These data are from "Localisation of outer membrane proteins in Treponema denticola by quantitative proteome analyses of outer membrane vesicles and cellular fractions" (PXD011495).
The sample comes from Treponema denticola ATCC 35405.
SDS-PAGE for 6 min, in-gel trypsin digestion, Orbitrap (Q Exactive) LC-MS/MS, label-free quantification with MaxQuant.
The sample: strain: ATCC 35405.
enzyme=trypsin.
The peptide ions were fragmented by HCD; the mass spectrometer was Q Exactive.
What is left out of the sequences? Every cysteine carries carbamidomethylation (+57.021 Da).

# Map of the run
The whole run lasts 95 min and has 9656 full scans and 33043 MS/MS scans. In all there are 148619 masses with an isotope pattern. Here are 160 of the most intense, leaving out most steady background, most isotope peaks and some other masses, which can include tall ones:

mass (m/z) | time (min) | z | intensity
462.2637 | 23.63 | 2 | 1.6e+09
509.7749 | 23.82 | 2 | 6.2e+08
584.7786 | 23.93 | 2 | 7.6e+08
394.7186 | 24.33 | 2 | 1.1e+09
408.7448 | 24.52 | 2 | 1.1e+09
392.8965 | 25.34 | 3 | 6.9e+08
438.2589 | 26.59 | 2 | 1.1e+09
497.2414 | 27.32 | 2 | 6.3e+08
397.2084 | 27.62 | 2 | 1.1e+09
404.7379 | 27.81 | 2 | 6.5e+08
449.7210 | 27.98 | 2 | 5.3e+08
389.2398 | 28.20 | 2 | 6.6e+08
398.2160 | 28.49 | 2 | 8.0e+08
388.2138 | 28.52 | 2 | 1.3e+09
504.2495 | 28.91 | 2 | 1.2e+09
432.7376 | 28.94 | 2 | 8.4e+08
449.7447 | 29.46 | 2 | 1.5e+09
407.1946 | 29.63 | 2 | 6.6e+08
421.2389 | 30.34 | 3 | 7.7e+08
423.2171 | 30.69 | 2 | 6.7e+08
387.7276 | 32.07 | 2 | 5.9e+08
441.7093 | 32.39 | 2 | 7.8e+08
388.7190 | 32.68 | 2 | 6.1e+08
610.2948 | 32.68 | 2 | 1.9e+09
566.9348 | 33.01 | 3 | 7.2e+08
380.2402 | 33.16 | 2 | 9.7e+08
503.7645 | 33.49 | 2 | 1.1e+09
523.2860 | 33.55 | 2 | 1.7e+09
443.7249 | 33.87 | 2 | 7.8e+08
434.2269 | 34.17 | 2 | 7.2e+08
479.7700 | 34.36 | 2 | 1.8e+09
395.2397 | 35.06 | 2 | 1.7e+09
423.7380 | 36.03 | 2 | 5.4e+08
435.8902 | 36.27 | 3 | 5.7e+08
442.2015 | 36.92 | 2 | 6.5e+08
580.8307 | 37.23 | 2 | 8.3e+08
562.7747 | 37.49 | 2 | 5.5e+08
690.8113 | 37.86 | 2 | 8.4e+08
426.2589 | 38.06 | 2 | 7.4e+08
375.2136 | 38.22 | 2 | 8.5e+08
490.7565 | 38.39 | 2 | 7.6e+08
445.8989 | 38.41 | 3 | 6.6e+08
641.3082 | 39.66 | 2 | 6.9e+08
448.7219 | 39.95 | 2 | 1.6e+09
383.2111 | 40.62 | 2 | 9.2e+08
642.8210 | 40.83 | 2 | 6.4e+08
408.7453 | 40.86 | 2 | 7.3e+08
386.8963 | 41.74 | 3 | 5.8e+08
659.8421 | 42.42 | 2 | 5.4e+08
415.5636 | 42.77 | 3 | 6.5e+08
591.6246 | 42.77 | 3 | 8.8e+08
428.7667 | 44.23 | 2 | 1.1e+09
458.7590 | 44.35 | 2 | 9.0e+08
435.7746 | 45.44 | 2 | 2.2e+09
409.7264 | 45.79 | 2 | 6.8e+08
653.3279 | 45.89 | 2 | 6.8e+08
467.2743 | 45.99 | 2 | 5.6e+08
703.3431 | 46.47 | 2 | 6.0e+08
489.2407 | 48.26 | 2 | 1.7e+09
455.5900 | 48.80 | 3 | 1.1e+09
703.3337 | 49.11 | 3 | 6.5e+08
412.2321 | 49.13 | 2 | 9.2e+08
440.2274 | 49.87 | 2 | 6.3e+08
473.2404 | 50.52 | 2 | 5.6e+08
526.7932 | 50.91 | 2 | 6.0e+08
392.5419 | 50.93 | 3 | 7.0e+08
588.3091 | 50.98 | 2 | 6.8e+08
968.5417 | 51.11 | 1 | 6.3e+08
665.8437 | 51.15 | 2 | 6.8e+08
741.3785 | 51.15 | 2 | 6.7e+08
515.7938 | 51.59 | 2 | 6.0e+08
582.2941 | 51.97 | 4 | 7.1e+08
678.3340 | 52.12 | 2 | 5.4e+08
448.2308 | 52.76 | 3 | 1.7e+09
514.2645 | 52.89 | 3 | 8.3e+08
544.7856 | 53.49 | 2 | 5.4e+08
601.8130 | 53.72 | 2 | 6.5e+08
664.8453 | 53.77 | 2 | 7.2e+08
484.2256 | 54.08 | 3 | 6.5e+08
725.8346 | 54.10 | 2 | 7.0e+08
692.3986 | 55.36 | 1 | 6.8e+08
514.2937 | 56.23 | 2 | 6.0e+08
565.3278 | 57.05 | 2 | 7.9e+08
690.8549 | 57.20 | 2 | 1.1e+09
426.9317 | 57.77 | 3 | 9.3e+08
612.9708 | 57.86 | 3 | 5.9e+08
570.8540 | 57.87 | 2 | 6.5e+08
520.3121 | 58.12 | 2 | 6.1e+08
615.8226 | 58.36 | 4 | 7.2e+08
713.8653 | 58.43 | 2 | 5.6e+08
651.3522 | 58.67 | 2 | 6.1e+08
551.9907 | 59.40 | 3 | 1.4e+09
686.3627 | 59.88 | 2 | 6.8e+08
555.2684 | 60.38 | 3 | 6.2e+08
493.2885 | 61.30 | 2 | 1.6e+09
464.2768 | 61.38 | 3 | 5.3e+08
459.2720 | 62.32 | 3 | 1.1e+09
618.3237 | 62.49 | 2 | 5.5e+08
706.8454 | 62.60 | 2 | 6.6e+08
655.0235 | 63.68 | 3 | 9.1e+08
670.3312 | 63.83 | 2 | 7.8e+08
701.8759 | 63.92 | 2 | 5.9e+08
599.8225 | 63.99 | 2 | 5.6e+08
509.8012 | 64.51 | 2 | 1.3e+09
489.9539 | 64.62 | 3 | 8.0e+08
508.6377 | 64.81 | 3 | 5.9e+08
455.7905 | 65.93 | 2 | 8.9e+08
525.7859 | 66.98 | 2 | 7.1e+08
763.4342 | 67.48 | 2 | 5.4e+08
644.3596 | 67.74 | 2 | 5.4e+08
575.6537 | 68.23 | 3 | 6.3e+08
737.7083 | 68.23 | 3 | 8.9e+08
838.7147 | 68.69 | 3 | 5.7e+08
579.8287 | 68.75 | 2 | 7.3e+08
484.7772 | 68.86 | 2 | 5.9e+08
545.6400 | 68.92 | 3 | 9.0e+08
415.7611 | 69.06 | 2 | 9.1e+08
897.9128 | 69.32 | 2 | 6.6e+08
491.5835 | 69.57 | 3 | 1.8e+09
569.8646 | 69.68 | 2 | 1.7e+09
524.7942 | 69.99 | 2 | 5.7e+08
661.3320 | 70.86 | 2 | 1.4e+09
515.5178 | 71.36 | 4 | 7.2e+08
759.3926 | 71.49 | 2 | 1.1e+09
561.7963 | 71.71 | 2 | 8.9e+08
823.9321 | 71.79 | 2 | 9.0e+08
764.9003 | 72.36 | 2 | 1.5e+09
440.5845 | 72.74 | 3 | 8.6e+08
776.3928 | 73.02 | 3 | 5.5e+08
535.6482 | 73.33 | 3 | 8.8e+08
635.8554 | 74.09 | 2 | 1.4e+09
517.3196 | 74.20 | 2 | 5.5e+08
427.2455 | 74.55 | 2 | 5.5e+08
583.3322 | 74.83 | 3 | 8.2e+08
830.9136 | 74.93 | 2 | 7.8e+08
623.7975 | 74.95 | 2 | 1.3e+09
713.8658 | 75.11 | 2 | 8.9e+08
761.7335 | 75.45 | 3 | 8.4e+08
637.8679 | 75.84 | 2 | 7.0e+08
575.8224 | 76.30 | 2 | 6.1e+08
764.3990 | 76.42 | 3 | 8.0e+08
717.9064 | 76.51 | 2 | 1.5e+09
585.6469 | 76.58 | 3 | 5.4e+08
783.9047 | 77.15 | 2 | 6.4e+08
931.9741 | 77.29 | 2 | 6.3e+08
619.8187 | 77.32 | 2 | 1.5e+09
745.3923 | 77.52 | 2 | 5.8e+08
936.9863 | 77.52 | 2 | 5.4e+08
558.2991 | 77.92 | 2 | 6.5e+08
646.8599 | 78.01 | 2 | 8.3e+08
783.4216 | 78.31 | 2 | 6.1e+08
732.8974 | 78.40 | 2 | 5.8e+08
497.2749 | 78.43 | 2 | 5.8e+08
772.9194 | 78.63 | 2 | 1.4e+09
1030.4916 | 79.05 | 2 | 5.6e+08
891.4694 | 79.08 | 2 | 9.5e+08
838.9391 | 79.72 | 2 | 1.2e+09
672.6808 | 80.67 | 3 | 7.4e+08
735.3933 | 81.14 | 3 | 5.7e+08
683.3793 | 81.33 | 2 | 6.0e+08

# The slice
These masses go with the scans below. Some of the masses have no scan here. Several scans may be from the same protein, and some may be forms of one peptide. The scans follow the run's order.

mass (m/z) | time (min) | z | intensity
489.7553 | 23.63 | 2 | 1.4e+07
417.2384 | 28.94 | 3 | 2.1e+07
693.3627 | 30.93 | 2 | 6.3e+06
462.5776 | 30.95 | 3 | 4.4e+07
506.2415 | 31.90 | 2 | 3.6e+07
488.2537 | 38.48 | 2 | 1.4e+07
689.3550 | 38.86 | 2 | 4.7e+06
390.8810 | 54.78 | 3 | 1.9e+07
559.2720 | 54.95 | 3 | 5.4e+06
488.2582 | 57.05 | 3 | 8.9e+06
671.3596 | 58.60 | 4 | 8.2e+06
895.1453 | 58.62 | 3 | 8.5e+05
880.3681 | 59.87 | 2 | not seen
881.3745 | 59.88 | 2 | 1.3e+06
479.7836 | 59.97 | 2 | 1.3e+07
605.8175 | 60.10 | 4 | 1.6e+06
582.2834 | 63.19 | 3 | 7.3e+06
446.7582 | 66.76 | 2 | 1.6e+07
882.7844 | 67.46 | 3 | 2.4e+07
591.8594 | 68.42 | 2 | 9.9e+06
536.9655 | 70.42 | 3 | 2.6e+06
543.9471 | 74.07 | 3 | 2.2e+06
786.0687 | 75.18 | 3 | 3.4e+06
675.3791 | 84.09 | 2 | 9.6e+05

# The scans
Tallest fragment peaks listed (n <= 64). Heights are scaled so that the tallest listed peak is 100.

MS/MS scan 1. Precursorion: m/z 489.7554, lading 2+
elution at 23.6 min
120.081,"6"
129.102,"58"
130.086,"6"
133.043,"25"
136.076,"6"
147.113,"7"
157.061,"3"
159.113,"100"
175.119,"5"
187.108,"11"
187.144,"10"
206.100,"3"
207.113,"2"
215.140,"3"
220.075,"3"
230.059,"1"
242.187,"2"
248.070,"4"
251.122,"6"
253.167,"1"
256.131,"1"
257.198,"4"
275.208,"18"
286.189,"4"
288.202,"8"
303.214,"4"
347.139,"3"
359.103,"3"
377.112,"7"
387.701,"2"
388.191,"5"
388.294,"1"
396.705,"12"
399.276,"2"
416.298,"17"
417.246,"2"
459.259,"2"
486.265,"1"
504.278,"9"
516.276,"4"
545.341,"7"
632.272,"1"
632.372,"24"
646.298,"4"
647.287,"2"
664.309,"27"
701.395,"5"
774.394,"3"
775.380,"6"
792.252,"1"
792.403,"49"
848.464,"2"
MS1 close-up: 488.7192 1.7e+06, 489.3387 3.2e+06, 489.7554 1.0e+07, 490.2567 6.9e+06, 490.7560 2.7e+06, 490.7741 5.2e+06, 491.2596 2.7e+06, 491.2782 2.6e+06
What each peak is: 147.113 -> y1+ +K; 303.214 -> y2+ +R; 416.298 -> y3+ +I; 545.341 -> y4+ +E; 632.372 -> y5+ +S; 792.403 -> y6+ +C; 396.705 -> y6++; 187.108 -> b2+ +SV; 347.139 -> b3+ +C; 129.102 -> y1-H2O+; 130.086 -> y1-NH3+; 286.189 -> y2-NH3+; 399.276 -> y3-NH3+; 774.394 -> y6-H2O+; 775.380 -> y6-NH3+; 387.701 -> y6-H2O++; 388.191 -> y6-NH3++; 159.113 -> a2+; 220.075 -> int(CS-CO); 230.059 -> int(CS-H2O); 248.070 -> int(CS); 359.103 -> int(CSE-H2O); 377.112 -> int(CSE); 486.265 -> int(SEIR); 133.043 -> immonium C(cam)
ID: SVCSEIRK, probability 99%

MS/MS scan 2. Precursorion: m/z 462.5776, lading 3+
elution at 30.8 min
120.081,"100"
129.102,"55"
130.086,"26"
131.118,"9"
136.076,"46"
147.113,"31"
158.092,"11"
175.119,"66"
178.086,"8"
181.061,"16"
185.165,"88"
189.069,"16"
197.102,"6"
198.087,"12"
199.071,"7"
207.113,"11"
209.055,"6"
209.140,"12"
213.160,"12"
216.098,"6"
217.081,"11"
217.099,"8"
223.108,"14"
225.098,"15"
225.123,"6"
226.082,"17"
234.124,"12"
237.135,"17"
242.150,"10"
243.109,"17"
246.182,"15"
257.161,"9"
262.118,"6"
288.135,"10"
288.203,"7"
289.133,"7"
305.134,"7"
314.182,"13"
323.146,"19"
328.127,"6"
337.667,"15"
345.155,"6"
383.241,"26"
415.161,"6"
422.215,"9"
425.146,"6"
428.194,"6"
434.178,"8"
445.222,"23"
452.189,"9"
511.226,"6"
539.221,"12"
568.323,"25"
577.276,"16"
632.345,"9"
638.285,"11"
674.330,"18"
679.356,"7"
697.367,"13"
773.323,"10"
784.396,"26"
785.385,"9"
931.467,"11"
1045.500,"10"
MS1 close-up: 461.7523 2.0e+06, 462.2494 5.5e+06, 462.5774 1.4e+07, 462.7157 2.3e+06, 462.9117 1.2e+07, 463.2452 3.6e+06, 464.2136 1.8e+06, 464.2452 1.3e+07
What each peak is: 147.113 -> y1+ +K; 246.182 -> y2+ +V; 383.241 -> y3+ +H; 568.323 -> y5+ +GQ; 697.367 -> y6+ +E; 784.396 -> y7+ +S; 931.467 -> y8+ +F; 1045.500 -> y9+ +N; 213.160 -> b2+ +VI; 129.102 -> y1-H2O+; 130.086 -> y1-NH3+; 679.356 -> y6-H2O+; 185.165 -> a2+; 323.146 -> int(GQH); 422.215 -> int(GQHV); 452.189 -> int(EGQH); 120.081 -> immonium F
ID: VIQNFSEGQHVK, probability 99%

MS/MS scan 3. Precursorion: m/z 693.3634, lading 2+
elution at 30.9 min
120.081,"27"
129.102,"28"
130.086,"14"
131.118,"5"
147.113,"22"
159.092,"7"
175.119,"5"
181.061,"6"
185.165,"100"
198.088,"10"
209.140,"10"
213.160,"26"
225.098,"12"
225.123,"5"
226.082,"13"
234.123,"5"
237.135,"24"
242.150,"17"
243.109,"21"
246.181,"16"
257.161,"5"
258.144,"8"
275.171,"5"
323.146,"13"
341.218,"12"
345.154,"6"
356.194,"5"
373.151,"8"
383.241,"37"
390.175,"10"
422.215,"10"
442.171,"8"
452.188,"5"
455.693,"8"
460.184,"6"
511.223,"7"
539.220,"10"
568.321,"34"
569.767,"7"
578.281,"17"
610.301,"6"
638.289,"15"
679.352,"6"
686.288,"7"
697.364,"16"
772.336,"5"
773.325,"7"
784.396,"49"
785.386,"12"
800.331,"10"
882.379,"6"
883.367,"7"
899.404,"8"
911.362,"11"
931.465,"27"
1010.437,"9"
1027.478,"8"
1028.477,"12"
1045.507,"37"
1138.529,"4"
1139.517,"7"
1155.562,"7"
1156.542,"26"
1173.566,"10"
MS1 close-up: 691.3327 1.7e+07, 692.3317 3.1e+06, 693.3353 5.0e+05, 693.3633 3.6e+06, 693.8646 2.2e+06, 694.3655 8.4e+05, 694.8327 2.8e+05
The same neutral mass as scan 2, in a different charge state and at about the same time. The peaks in common include scan 2's y1+, y2+, y3+, y5+, y6+, y7+, y8+ and y9+.
What each peak is: 147.113 -> y1+ +K; 246.181 -> y2+ +V; 383.241 -> y3+ +H; 568.321 -> y5+ +GQ; 697.364 -> y6+ +E; 784.396 -> y7+ +S; 931.465 -> y8+ +F; 1045.507 -> y9+ +N; 1173.566 -> y10+ +Q; 213.160 -> b2+ +VI; 341.218 -> b3+ +Q; 129.102 -> y1-H2O+; 130.086 -> y1-NH3+; 679.352 -> y6-H2O+; 1028.477 -> y9-NH3+; 1155.562 -> y10-H2O+; 1156.542 -> y10-NH3+; 578.281 -> y10-H2O++; 185.165 -> a2+; 209.140 -> int(HV-CO); 237.135 -> int(HV); 242.150 -> int(IQ); 243.109 -> int(QN); 323.146 -> int(GQH); 356.194 -> int(IQN); 390.175 -> int(QNF); 422.215 -> int(GQHV); 452.188 -> int(EGQH); 120.081 -> immonium F
ID: VIQNFSEGQHVK, probability 99%

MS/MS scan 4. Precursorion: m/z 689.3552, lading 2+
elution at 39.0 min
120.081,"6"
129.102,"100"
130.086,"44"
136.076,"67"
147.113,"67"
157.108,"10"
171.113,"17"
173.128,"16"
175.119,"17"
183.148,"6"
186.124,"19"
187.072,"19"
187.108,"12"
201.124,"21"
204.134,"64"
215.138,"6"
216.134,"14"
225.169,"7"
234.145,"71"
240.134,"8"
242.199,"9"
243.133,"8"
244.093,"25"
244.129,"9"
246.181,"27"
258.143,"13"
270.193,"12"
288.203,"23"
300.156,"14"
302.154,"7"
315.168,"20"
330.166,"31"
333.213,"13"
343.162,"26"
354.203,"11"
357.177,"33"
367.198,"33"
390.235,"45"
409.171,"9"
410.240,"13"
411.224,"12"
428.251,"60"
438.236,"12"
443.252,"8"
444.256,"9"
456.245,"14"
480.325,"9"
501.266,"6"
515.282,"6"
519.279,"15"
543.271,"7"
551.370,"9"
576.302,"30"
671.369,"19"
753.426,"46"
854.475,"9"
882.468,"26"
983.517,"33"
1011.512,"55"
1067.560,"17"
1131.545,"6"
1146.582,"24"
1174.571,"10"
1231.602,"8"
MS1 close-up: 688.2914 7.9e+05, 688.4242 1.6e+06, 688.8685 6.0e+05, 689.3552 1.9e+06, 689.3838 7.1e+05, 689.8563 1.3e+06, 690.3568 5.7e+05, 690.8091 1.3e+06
What each peak is: 147.113 -> y1+ +K; 204.134 -> y2+ +G; 367.198 -> y3+ +Y; 270.193 -> b2+ +RI; 480.325 -> b4+ +PI; 551.370 -> b5+ +A; 753.426 -> b7+ +SD; 882.468 -> b8+ +E; 1011.512 -> b9+ +E; 1174.571 -> b10+ +Y; 1231.602 -> b11+ +G; 129.102 -> y1-H2O+; 130.086 -> y1-NH3+; 186.124 -> y2-H2O+; 187.108 -> y2-NH3+; 242.199 -> a2+; 854.475 -> a8+; 983.517 -> a9+; 1146.582 -> a10+; 136.076 -> immonium Y
ID: RIPIASDEEYGK, probability 99%

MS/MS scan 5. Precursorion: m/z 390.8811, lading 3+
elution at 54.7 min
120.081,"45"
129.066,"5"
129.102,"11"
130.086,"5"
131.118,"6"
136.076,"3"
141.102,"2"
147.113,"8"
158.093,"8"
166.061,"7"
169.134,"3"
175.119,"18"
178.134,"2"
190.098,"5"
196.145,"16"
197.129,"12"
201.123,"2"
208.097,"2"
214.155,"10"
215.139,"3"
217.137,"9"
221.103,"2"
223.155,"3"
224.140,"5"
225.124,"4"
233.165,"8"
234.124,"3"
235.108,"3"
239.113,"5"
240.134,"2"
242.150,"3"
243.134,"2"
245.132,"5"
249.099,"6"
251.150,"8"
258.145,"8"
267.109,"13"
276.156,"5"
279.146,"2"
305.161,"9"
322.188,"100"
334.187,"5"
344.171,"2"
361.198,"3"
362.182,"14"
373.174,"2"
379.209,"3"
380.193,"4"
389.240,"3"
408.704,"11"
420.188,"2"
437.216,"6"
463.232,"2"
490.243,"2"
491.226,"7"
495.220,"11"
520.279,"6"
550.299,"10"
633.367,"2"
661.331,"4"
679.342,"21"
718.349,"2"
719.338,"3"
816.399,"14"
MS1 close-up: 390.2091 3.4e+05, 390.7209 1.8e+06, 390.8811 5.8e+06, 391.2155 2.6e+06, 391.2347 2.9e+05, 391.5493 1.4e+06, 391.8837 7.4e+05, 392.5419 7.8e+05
What each peak is: 175.119 -> y1+ +R; 322.188 -> y2+ +F; 437.216 -> y3+ +D; 550.299 -> y4+ +I; 679.342 -> y5+ +E; 816.399 -> y6+ +H; 408.704 -> y6++; 242.150 -> b2+ +IQ; 158.093 -> y1-NH3+; 305.161 -> y2-NH3+; 420.188 -> y3-NH3+; 661.331 -> y5-H2O+; 224.140 -> b2-H2O+; 225.124 -> b2-NH3+; 214.155 -> a2+; 215.139 -> int(EI-CO); 223.155 -> int(IH-CO); 239.113 -> int(HE-CO); 243.134 -> int(EI); 249.099 -> int(HE-H2O); 251.150 -> int(IH); 267.109 -> int(HE); 362.182 -> int(IHE-H2O); 379.209 -> int(QIH); 380.193 -> int(IHE); 495.220 -> int(HEID); 120.081 -> immonium F
ID: IQIHEIDFR, probability 99%

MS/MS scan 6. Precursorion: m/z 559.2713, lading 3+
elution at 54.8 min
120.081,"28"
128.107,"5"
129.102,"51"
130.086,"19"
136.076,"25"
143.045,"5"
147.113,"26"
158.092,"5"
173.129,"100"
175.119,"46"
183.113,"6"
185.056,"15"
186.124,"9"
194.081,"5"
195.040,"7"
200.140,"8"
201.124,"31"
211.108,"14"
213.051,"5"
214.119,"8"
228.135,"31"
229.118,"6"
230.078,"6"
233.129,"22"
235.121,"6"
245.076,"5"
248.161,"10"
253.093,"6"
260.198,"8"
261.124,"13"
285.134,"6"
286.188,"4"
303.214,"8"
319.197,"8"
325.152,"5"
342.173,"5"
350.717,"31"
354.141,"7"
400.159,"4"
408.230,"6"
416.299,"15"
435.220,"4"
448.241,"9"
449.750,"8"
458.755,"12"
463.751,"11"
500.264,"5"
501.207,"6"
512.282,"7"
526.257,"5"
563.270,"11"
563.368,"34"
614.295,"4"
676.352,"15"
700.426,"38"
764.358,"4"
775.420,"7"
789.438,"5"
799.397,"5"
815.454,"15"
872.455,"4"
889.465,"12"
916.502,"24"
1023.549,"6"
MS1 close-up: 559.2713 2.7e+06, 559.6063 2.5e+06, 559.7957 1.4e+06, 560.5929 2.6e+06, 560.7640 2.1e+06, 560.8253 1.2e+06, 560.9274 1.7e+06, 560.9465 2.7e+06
What each peak is: 147.113 -> y1+ +K; 260.198 -> y2+ +L; 789.438 -> y7+; 463.751 -> y8++ +H; 1023.549 -> y9+ +P; 512.282 -> y9++; 230.078 -> b2+ +DN; 129.102 -> y1-H2O+; 130.086 -> y1-NH3+; 213.051 -> b2-NH3+; 136.076 -> immonium Y
ID: DNPYYPHEESLALK, probability 90%

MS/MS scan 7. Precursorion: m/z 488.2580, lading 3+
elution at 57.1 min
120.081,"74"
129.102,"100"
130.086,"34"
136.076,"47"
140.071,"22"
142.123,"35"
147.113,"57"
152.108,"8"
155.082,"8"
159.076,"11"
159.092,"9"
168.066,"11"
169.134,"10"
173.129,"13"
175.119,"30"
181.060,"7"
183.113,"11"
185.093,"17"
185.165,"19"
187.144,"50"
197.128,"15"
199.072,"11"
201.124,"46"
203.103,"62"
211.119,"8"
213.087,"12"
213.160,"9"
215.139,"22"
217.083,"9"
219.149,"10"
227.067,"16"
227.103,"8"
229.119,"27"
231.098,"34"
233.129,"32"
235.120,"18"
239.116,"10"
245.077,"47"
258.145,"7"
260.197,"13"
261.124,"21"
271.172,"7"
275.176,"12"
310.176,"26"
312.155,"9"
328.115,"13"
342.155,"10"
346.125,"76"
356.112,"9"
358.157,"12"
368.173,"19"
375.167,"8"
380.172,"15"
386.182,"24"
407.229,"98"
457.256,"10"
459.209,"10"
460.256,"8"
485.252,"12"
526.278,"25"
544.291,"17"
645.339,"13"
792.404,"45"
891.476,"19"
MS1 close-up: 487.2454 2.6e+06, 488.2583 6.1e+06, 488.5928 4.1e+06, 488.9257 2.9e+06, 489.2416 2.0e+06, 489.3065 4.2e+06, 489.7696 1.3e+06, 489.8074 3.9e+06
What each peak is: 147.113 -> y1+ +K; 310.176 -> y2+ +Y; 407.229 -> y3+ +P; 544.291 -> y4+ +H; 645.339 -> y5+ +T; 792.404 -> y6+ +F; 891.476 -> y7+ +V; 215.139 -> b2+ +IT; 459.209 -> b4+ +ED; 129.102 -> y1-H2O+; 130.086 -> y1-NH3+; 526.278 -> y4-H2O+; 197.128 -> b2-H2O+; 187.144 -> a2+; 328.115 -> int(TED-H2O); 346.125 -> int(TED); 368.173 -> int(FTH-H2O); 386.182 -> int(FTH); 485.252 -> int(VFTH); 120.081 -> immonium F; 136.076 -> immonium Y
ID: ITEDLVFTHPYK, probability 99%

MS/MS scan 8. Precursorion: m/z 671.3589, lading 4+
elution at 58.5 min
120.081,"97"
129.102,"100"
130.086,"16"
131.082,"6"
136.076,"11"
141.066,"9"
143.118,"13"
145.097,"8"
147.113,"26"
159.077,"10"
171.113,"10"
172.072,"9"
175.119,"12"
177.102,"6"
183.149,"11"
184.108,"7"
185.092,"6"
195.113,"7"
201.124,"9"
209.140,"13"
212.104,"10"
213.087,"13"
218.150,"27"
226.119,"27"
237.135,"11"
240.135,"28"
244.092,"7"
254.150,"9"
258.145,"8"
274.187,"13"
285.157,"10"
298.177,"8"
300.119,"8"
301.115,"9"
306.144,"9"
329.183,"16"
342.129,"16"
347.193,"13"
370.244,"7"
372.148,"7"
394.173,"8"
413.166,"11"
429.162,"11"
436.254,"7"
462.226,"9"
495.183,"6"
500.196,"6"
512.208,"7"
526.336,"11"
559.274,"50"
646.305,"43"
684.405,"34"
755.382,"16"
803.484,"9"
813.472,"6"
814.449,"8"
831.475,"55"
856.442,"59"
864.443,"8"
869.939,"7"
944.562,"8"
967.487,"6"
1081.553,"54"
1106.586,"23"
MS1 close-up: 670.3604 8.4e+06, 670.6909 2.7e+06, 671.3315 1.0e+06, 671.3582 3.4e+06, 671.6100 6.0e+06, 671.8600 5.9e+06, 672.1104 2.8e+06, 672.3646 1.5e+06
What each peak is: 147.113 -> y1+ +K; 218.150 -> y2+ +A; 347.193 -> y3+ +E; 559.274 -> y5+ +PD; 646.305 -> y6+ +S; 856.442 -> y8+ +PI; 1081.553 -> y10+ +PQ; 755.382 -> y14++; 869.939 -> y17++ +GTA; 370.244 -> b3+ +KIQ; 526.336 -> b5+ +GV; 684.405 -> b7+ +TG; 831.475 -> b8+ +F; 944.562 -> b9+ +L; 129.102 -> y1-H2O+; 130.086 -> y1-NH3+; 201.124 -> y2-NH3+; 329.183 -> y3-H2O+; 814.449 -> b8-NH3+; 803.484 -> a8+; 131.082 -> int(TG-CO); 141.066 -> int(TG-H2O); 143.118 -> int(LG-CO); 159.077 -> int(TG); 171.113 -> int(LG); 172.072 -> int(GN); 185.092 -> int(SP); 213.087 -> int(PD); 226.119 -> int(PQ); 240.135 -> int(EK-H2O); 244.092 -> int(NE); 258.145 -> int(EK); 285.157 -> int(QGV); 298.177 -> int(PIS); 300.119 -> int(SPD); 301.115 -> int(GNE); 306.144 -> int(TGF); 342.129 -> int(PDE); 413.166 -> int(PDEA); 429.162 -> int(SPDE); 436.254 -> int(PQPI); 120.081 -> immonium F
ID: KIQGVTGFLGTAGNEKPQPISPDEAK, probability 99%

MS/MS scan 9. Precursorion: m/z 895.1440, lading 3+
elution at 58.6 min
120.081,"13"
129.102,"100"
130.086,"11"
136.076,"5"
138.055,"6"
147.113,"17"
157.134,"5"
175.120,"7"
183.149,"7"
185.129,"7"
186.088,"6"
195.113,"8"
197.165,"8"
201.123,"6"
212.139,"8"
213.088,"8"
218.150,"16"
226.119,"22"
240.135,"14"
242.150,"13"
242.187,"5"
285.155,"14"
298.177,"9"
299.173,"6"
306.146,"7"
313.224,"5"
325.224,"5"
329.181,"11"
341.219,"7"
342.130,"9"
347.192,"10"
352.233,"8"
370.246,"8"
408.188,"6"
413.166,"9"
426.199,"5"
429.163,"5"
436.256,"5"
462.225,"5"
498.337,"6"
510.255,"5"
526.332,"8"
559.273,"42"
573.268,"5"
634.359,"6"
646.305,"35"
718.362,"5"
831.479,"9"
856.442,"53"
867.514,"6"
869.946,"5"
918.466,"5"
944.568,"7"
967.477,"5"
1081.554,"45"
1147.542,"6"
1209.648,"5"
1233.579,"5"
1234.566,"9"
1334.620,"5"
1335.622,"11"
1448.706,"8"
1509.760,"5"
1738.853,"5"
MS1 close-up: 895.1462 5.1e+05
What each peak is: 147.113 -> y1+ +K; 218.150 -> y2+ +A; 347.192 -> y3+ +E; 462.225 -> y4+ +D; 559.273 -> y5+ +P; 646.305 -> y6+ +S; 856.442 -> y8+ +PI; 1081.554 -> y10+ +PQ; 1209.648 -> y11+ +K; 1509.760 -> y14+ +GNE; 1738.853 -> y17+ +GTA; 242.187 -> b2+ +KI; 370.246 -> b3+ +Q; 526.332 -> b5+ +GV; 831.479 -> b8+ +TGF; 129.102 -> y1-H2O+; 130.086 -> y1-NH3+; 201.123 -> y2-NH3+; 329.181 -> y3-H2O+; 967.477 -> y9-NH3+; 718.362 -> y13-NH3++; 352.233 -> b3-H2O+; 498.337 -> a5+; 186.088 -> int(QG); 213.088 -> int(PD); 226.119 -> int(PQ); 242.150 -> int(IQ); 285.155 -> int(QGV); 298.177 -> int(PIS); 299.173 -> int(IQG); 306.146 -> int(TGF); 342.130 -> int(PDE); 413.166 -> int(PDEA); 429.163 -> int(SPDE); 436.256 -> int(PQPI); 510.255 -> int(PISPD); 120.081 -> immonium F
ID: KIQGVTGFLGTAGNEKPQPISPDEAK isolated at M+1, probability 99%

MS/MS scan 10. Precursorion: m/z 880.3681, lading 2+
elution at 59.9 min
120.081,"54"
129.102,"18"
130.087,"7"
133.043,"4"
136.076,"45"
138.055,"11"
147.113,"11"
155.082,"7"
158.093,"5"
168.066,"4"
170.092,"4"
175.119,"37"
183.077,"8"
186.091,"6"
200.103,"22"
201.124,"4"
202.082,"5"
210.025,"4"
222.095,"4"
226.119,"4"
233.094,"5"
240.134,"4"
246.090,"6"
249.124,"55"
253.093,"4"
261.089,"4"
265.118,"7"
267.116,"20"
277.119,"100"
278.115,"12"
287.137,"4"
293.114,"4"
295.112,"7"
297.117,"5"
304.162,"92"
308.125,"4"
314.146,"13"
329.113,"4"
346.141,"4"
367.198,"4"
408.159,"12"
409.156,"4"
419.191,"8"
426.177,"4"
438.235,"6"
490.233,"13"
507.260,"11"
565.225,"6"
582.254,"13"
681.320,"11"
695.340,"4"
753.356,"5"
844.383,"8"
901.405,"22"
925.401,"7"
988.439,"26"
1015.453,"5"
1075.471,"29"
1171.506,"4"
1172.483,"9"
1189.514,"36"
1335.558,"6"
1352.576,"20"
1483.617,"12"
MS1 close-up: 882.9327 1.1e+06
What each peak is: 175.119 -> y1+ +R; 304.162 -> y2+ +E; 419.191 -> y3+ +D; 582.254 -> y4+ +Y; 681.320 -> y5+ +V; 844.383 -> y6+ +Y; 901.405 -> y7+ +G; 988.439 -> y8+ +S; 1075.471 -> y9+ +S; 1189.514 -> y10+ +N; 1352.576 -> y11+ +Y; 1483.617 -> y12+ +M; 277.119 -> b2+ +FE; 408.159 -> b3+ +M; 158.093 -> y1-NH3+; 287.137 -> y2-NH3+; 565.225 -> y4-NH3+; 1171.506 -> y10-H2O+; 1172.483 -> y10-NH3+; 1335.558 -> y11-NH3+; 249.124 -> a2+; 202.082 -> int(NS); 233.094 -> int(EM-CO); 261.089 -> int(EM); 267.116 -> int(MY-CO); 278.115 -> int(YN); 295.112 -> int(MY); 308.125 -> int(SGY); 409.156 -> int(MYN); 120.081 -> immonium F; 136.076 -> immonium Y
ID: FEMYNSSGYVYDER, probability 99%

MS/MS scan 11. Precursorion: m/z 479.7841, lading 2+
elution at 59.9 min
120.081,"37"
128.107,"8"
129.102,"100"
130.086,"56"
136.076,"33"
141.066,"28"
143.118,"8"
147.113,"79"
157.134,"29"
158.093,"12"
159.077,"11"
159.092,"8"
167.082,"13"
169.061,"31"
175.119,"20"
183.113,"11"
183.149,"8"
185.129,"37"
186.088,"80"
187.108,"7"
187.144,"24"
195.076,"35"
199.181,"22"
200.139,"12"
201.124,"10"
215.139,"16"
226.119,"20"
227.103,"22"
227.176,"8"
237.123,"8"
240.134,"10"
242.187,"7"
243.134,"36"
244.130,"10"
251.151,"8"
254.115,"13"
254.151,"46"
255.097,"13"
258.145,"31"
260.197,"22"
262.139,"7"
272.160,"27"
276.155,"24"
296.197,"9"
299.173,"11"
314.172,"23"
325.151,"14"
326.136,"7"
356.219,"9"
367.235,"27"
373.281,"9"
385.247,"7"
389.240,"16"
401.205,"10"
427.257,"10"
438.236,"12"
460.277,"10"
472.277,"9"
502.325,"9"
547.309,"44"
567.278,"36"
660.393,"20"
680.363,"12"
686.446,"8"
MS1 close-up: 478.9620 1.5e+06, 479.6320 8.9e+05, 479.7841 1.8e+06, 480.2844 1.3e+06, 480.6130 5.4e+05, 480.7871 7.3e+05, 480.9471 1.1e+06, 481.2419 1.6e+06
What each peak is: 147.113 -> y1+ +K; 276.155 -> y2+ +E; 389.240 -> y3+ +L; 460.277 -> y4+ +A; 547.309 -> y5+ +S; 660.393 -> y6+ +I; 186.088 -> b2+ +AN; 299.173 -> b3+ +L; 129.102 -> y1-H2O+; 130.086 -> y1-NH3+; 258.145 -> y2-H2O+; 169.061 -> b2-NH3+; 158.093 -> a2+; 254.151 -> int(ISA-H2O); 272.160 -> int(ISA); 314.172 -> int(ALE); 385.247 -> int(LISA); 401.205 -> int(SALE)
ID: ANLISALEK, probability 99%

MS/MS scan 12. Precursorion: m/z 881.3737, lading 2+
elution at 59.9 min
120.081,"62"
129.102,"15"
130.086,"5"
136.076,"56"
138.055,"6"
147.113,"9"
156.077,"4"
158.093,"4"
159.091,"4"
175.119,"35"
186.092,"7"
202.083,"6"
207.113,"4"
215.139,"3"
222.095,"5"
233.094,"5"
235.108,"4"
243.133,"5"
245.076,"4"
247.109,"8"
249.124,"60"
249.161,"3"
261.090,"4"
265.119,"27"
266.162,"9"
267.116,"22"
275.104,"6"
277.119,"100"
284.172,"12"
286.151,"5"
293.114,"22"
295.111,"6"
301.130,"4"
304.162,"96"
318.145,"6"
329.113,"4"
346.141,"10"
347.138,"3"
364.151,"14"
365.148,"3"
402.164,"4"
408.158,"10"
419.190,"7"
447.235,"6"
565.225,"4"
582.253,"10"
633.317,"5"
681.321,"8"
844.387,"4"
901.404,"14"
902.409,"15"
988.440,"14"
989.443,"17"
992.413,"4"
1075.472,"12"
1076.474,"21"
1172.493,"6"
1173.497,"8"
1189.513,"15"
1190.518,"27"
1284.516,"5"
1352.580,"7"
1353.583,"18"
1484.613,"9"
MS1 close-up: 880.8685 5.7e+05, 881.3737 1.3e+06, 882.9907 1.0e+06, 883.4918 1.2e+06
What each peak is: 175.119 -> y1+ +R; 304.162 -> y2+ +E; 419.190 -> y3+ +D; 582.253 -> y4+ +Y; 681.321 -> y5+ +V; 844.387 -> y6+ +Y; 901.404 -> y7+ +G; 988.440 -> y8+ +S; 1075.472 -> y9+ +S; 1189.513 -> y10+ +N; 1352.580 -> y11+ +Y; 277.119 -> b2+ +FE; 408.158 -> b3+ +M; 158.093 -> y1-NH3+; 286.151 -> y2-H2O+; 402.164 -> y3-NH3+; 565.225 -> y4-NH3+; 1172.493 -> y10-NH3+; 249.124 -> a2+; 202.083 -> int(NS); 233.094 -> int(EM-CO); 245.076 -> int(DE); 261.090 -> int(EM); 267.116 -> int(MY-CO); 295.111 -> int(MY); 347.138 -> int(YNS-H2O); 365.148 -> int(YNS); 120.081 -> immonium F; 136.076 -> immonium Y; 902.409 -> y7+ iso1; 989.443 -> y8+ iso1; 1076.474 -> y9+ iso1; 1173.497 -> y10-NH3+ iso1; 1190.518 -> y10+ iso1; 1353.583 -> y11+ iso1
ID: FEMYNSSGYVYDER isolated at M+2, probability 99%

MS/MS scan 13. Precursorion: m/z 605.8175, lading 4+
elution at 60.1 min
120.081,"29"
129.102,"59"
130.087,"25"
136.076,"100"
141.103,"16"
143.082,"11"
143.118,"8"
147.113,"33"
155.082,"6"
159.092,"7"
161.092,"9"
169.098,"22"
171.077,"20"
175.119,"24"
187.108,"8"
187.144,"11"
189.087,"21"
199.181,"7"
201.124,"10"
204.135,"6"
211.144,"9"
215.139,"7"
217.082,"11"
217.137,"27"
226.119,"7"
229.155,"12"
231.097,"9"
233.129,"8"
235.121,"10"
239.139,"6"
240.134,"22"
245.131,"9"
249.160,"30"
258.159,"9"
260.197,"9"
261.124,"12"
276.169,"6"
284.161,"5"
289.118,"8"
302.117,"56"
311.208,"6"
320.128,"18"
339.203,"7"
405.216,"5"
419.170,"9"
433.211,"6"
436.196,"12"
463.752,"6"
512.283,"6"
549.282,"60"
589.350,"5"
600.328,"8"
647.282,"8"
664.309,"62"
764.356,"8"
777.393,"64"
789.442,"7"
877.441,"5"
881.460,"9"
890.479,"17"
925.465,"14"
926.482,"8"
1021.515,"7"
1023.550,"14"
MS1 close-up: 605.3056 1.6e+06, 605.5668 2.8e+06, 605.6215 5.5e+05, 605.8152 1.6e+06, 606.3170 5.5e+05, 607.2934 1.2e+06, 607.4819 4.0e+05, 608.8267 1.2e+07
What each peak is: 147.113 -> y1+ +K; 260.197 -> y2+ +L; 789.442 -> y7+; 463.752 -> y8++ +H; 1023.550 -> y9+ +P; 512.283 -> y9++; 129.102 -> y1-H2O+; 130.087 -> y1-NH3+; 249.160 -> a2+; 240.134 -> int(PAA); 339.203 -> int(PAAV); 136.076 -> immonium Y
ID: LYPAAVKDNPYYPHEESLALK isolated at M+2, probability 90%

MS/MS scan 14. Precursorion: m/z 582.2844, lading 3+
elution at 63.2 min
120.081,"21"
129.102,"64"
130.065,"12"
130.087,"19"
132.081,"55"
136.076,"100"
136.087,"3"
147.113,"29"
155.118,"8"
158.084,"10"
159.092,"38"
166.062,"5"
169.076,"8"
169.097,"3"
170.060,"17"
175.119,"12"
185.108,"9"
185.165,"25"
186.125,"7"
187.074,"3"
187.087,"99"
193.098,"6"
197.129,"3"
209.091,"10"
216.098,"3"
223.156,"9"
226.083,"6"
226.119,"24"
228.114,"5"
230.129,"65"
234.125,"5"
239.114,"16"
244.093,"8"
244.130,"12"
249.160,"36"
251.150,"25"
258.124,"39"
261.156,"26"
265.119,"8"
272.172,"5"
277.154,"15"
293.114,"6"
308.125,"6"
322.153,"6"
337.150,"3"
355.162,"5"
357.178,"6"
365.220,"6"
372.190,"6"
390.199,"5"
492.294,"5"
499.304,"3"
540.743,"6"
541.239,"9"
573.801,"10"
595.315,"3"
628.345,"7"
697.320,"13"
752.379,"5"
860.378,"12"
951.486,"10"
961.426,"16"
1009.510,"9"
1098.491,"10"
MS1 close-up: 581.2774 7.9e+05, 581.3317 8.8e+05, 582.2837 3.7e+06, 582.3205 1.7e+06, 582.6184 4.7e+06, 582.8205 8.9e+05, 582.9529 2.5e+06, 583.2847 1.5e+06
What each peak is: 147.113 -> y1+ +K; 261.156 -> y2+ +N; 390.199 -> y3+ +E; 697.320 -> y6+ +SGY; 860.378 -> y7+ +Y; 961.426 -> y8+ +T; 1098.491 -> y9+ +H; 258.124 -> b2+ +AW; 129.102 -> y1-H2O+; 130.087 -> y1-NH3+; 244.130 -> y2-NH3+; 372.190 -> y3-H2O+; 187.087 -> y3-NH3++; 540.743 -> y9-H2O++; 541.239 -> y9-NH3++; 230.129 -> a2+; 216.098 -> int(EN-CO); 223.156 -> int(LH-CO); 226.083 -> int(EN-H2O); 239.114 -> int(HT); 244.093 -> int(EN); 249.160 -> int(YI-CO); 251.150 -> int(LH); 265.119 -> int(TY); 277.154 -> int(YI); 293.114 -> int(YE); 308.125 -> int(YSG); 136.076 -> immonium Y; 159.092 -> immonium W
ID: AWYILHTYSGYENK, probability 98%

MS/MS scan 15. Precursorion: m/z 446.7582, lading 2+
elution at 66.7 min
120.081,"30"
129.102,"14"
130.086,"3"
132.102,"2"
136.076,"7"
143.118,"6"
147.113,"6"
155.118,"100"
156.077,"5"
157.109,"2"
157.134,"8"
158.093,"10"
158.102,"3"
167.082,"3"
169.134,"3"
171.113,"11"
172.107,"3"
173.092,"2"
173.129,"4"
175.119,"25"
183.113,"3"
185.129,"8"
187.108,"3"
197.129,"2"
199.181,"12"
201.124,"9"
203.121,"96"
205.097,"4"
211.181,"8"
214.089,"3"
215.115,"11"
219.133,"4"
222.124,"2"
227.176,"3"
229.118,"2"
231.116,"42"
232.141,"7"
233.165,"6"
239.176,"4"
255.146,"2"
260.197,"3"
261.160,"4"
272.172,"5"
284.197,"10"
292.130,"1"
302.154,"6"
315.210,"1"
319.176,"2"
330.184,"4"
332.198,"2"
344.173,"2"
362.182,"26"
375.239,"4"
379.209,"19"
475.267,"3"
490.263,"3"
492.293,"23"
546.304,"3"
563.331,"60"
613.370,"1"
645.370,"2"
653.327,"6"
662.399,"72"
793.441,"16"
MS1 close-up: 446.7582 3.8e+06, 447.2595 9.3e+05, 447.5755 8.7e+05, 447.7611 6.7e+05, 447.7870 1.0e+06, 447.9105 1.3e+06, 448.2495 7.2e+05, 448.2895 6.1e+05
What each peak is: 175.119 -> y1+ +R; 232.141 -> y2+ +G; 379.209 -> y3+ +F; 492.293 -> y4+ +I; 563.331 -> y5+ +A; 662.399 -> y6+ +V; 793.441 -> y7+ +M; 231.116 -> b2+ +VM; 330.184 -> b3+ +V; 157.109 -> y1-H2O+; 158.093 -> y1-NH3+; 215.115 -> y2-NH3+; 362.182 -> y3-NH3+; 475.267 -> y4-NH3+; 546.304 -> y5-NH3+; 645.370 -> y6-NH3+; 203.121 -> a2+; 143.118 -> int(VA-CO); 157.134 -> int(AI-CO); 171.113 -> int(VA); 185.129 -> int(AI); 205.097 -> int(FG); 233.165 -> int(IF-CO); 261.160 -> int(IF); 284.197 -> int(VAI); 302.154 -> int(MVA); 332.198 -> int(AIF); 120.081 -> immonium F
ID: VMVAIFGR, probability 99%

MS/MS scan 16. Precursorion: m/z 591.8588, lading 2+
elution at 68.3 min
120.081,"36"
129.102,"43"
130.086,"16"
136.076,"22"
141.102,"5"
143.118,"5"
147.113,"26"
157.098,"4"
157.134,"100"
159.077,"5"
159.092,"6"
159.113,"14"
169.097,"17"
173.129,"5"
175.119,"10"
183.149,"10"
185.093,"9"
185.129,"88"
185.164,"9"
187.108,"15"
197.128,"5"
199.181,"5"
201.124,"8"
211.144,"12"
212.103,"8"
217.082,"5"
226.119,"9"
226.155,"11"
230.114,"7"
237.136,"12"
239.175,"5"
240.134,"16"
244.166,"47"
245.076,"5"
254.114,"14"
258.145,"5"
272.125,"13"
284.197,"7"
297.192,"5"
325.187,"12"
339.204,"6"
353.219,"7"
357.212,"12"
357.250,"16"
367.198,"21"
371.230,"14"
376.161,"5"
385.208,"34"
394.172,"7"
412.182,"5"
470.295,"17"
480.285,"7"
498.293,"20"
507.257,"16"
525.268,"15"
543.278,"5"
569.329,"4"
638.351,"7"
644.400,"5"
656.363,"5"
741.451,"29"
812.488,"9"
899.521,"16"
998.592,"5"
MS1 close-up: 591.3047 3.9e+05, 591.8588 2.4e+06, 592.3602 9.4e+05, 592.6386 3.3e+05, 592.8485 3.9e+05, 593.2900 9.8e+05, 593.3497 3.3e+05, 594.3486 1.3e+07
What each peak is: 147.113 -> y1+ +K; 244.166 -> y2+ +P; 357.250 -> y3+ +L; 644.400 -> y6+ +SSL; 741.451 -> y7+ +P; 812.488 -> y8+ +A; 899.521 -> y9+ +S; 998.592 -> y10+ +V; 185.129 -> b2+ +AL; 284.197 -> b3+ +V; 371.230 -> b4+ +S; 129.102 -> y1-H2O+; 130.086 -> y1-NH3+; 226.155 -> y2-H2O+; 353.219 -> b4-H2O+; 157.134 -> a2+; 141.102 -> int(AP-CO); 157.098 -> int(PS-CO); 159.077 -> int(SA); 159.113 -> int(VS-CO); 169.097 -> int(AP); 173.129 -> int(SL-CO); 183.149 -> int(LP-CO); 185.093 -> int(PS); 187.108 -> int(VS); 201.124 -> int(SL); 211.144 -> int(LP); 240.134 -> int(VSA-H2O); 254.114 -> int(PSS-H2O); 258.145 -> int(VSA); 272.125 -> int(PSS); 385.208 -> int(PSSL); 498.293 -> int(PSSLL)
ID: ALVSAPSSLLPK, probability 99%

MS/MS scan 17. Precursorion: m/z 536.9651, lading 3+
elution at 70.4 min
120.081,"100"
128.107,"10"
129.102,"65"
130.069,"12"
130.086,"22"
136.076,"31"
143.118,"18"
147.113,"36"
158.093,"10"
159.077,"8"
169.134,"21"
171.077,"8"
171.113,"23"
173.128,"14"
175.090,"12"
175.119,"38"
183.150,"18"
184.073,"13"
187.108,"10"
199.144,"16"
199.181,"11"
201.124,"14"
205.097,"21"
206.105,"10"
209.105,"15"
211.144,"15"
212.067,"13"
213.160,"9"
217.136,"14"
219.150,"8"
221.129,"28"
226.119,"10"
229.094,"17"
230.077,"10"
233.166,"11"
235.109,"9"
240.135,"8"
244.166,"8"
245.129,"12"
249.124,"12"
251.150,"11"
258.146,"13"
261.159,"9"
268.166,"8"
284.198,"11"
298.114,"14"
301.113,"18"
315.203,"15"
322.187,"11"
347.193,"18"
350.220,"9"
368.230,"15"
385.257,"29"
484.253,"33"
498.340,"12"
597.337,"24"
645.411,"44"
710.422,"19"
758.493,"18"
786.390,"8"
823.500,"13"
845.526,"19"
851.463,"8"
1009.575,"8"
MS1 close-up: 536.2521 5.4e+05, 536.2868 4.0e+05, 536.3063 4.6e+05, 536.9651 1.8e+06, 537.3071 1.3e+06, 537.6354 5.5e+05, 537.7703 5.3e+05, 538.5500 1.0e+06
What each peak is: 147.113 -> y1+ +K; 347.193 -> y3+ +AE; 484.253 -> y4+ +H; 597.337 -> y5+ +L; 710.422 -> y6+ +I; 823.500 -> y7+ +L; 1009.575 -> y9+ +DA; 171.113 -> b2+ +LG; 284.198 -> b3+ +L; 786.390 -> b8+; 129.102 -> y1-H2O+; 130.086 -> y1-NH3+; 258.146 -> y2-H2O+; 130.069 -> y2-NH3++; 143.118 -> a2+; 301.113 -> int(AND); 322.187 -> int(LHA)
ID: LGLMANDALILHAEK, probability 99%
Apparently also in the isolation window: NNSLFIPLR (2+), giving 175.119 -> y1+; 229.094 -> b2+; 385.257 -> y3+; 498.340 -> y4+; 645.411 -> y5+; 758.493 -> y6+; 845.526 -> y7+

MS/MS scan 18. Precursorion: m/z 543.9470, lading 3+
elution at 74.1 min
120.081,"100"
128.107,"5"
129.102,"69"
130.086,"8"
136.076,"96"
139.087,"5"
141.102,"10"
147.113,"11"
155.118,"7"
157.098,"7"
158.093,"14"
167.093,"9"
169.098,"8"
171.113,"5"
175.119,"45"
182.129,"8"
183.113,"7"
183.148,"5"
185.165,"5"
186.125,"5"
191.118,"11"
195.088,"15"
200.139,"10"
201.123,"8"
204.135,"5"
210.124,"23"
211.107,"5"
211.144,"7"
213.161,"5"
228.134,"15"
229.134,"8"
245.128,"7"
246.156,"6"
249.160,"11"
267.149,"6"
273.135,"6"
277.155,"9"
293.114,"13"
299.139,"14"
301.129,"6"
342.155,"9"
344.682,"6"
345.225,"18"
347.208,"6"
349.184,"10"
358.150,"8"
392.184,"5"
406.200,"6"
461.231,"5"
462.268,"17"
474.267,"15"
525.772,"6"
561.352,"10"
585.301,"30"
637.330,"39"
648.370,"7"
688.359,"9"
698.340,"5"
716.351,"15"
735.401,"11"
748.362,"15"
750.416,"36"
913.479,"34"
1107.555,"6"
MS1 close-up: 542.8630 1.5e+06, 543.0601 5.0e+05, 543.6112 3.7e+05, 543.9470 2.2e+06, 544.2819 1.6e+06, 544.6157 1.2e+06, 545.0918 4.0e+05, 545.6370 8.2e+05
What each peak is: 175.119 -> y1+ +R; 349.184 -> y3+ +SS; 462.268 -> y4+ +I; 648.370 -> y6+ +SV; 735.401 -> y7+ +S; 637.330 -> y11++; 585.301 -> b5+; 748.362 -> b6+ +Y; 158.093 -> y1-NH3+; 245.128 -> y2-NH3+; 183.113 -> int(IS-H2O); 185.165 -> int(VI-CO); 201.123 -> int(IS); 213.161 -> int(VI); 392.184 -> int(LDY); 120.081 -> immonium F; 136.076 -> immonium Y
ID: ERALDYFSSVISSR, probability 95%

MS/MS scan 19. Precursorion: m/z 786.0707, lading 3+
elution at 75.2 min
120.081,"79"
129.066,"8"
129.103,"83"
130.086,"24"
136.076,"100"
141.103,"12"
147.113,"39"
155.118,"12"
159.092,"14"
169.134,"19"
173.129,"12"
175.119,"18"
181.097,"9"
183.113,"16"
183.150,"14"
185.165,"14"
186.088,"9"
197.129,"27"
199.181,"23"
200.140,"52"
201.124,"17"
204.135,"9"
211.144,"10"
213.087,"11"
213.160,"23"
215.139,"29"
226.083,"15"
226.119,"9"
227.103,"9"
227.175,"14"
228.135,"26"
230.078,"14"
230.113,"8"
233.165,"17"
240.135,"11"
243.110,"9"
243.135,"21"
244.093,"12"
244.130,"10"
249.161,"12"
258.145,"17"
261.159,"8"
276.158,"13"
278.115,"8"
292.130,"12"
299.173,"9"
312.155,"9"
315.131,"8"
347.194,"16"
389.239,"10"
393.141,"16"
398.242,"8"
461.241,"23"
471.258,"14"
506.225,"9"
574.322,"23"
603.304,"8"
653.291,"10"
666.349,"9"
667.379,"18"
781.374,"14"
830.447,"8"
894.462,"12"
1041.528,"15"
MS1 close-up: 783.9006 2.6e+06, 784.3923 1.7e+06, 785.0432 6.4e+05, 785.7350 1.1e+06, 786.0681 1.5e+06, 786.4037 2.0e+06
What each peak is: 147.113 -> y1+ +K; 276.158 -> y2+ +E; 389.239 -> y3+ +I; 666.349 -> y5+ +NY; 781.374 -> y6+ +D; 894.462 -> y7+ +I; 1041.528 -> y8+ +F; 228.135 -> b2+ +NI; 471.258 -> b4+ +KD; 667.379 -> b6+ +PV; 830.447 -> b7+ +Y; 129.103 -> y1-H2O+; 130.086 -> y1-NH3+; 258.145 -> y2-H2O+; 200.140 -> a2+; 312.155 -> int(DPV); 393.141 -> int(DNY); 506.225 -> int(IDNY); 120.081 -> immonium F; 136.076 -> immonium Y
ID: NIKDPVYQNEIFIDNYIEK isolated at M+1, probability 98%

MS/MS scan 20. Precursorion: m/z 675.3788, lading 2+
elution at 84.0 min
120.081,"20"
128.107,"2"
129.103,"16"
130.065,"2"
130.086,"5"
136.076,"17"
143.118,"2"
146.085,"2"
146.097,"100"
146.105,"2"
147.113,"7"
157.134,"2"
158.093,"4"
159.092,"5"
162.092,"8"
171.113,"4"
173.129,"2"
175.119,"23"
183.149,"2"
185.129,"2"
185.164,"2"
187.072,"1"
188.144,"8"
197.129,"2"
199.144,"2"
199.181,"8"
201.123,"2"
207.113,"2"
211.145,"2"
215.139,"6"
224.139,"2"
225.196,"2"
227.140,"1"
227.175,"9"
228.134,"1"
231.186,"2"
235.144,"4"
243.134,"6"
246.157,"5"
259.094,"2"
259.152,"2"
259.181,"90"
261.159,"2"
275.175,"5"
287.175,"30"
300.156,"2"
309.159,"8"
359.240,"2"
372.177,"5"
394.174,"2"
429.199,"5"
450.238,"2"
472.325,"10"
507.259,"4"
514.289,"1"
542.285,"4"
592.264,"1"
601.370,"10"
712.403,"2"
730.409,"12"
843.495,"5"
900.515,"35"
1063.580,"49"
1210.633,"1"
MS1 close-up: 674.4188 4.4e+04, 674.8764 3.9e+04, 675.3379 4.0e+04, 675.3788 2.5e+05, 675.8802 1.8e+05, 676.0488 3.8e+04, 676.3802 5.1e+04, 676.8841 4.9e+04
What each peak is: 175.119 -> y1+ +R; 246.157 -> y2+ +A; 359.240 -> y3+ +I; 472.325 -> y4+ +L; 601.370 -> y5+ +E; 730.409 -> y6+ +E; 843.495 -> y7+ +I; 900.515 -> y8+ +G; 1063.580 -> y9+ +Y; 287.175 -> b2+ +[Delta:H(2)C(2)]-IF; 450.238 -> b3+ +Y; 507.259 -> b4+ +G; 158.093 -> y1-NH3+; 712.403 -> y6-H2O+; 259.181 -> a2+; 143.118 -> int(GI-CO); 157.134 -> int(IA-CO); 171.113 -> int(GI); 185.129 -> int(IA); 199.181 -> int(LI-CO); 215.139 -> int(IE-CO); 227.175 -> int(LI); 243.134 -> int(IE); 259.094 -> int(EE); 300.156 -> int(GIE); 372.177 -> int(IEE); 429.199 -> int(GIEE); 120.081 -> immonium F; 136.076 -> immonium Y
ID: [Delta:H(2)C(2)]-IFYGIEELIAR, probability 85%

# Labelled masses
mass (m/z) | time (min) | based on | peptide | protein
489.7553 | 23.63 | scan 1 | SVCSEIRK | nusG
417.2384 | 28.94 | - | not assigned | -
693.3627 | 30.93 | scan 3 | VIQNFSEGQHVK | nusG
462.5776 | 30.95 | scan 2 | VIQNFSEGQHVK | nusG
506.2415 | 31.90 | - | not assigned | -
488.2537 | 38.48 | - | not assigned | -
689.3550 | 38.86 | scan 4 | RIPIASDEEYGK | Uncharacterized protein (Q73P06)
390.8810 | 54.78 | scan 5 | IQIHEIDFR | Uncharacterized protein (Q73P06)
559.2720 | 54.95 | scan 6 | DNPYYPHEESLALK | Uncharacterized protein (Q73P06)
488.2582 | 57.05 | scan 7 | ITEDLVFTHPYK | S-methyl-5-thioribose kinase (Q73PV7)
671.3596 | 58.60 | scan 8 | KIQGVTGFLGTAGNEKPQPISPDEAK | nusG
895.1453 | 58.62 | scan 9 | KIQGVTGFLGTAGNEKPQPISPDEAK isolated at M+1 | nusG
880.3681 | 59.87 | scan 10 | FEMYNSSGYVYDER | Uncharacterized protein (Q73P06)
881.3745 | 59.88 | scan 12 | FEMYNSSGYVYDER isolated at M+2 | Uncharacterized protein (Q73P06)
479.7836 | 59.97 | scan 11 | ANLISALEK | Uncharacterized protein (Q73P06)
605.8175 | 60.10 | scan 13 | LYPAAVKDNPYYPHEESLALK isolated at M+2 | Uncharacterized protein (Q73P06)
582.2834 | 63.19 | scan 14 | AWYILHTYSGYENK | nusG
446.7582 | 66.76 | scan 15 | VMVAIFGR | nusG
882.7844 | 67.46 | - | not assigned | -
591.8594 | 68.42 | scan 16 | ALVSAPSSLLPK | Uncharacterized protein (Q73P06)
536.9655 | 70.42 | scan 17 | LGLMANDALILHAEK | Uncharacterized protein (Q73P06)
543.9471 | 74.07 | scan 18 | ERALDYFSSVISSR | Uncharacterized protein (Q73P06)
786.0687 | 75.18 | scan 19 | NIKDPVYQNEIFIDNYIEK isolated at M+1 | S-methyl-5-thioribose kinase (Q73PV7)
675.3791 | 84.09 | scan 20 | [Delta:H(2)C(2)]-IFYGIEELIAR | S-methyl-5-thioribose kinase (Q73PV7)

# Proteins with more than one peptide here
- Scans 1, 2, 3, 8, 9, 14 and 15: 5 peptides of Transcription termination/antitermination protein NusG (nusG, Q73JJ2). These scans cover residues 4-17, 79-111, 128-139 and 164-171 of its 185 residues.
- Scans 4, 5, 6, 10, 11, 12, 13, 16, 17 and 18: 9 peptides of Uncharacterized protein (TDE_0994, Q73P06). These scans cover residues 173-184, 191-204, 227-238, 297-305, 432-467, 516-524 and 529-542 of its 609 residues.
- Scans 7, 19 and 20: 3 peptides of S-methyl-5-thioribose kinase (TDE_0689, Q73PV7). These scans cover residues 129-139, 173-184 and 322-340 of its 400 residues.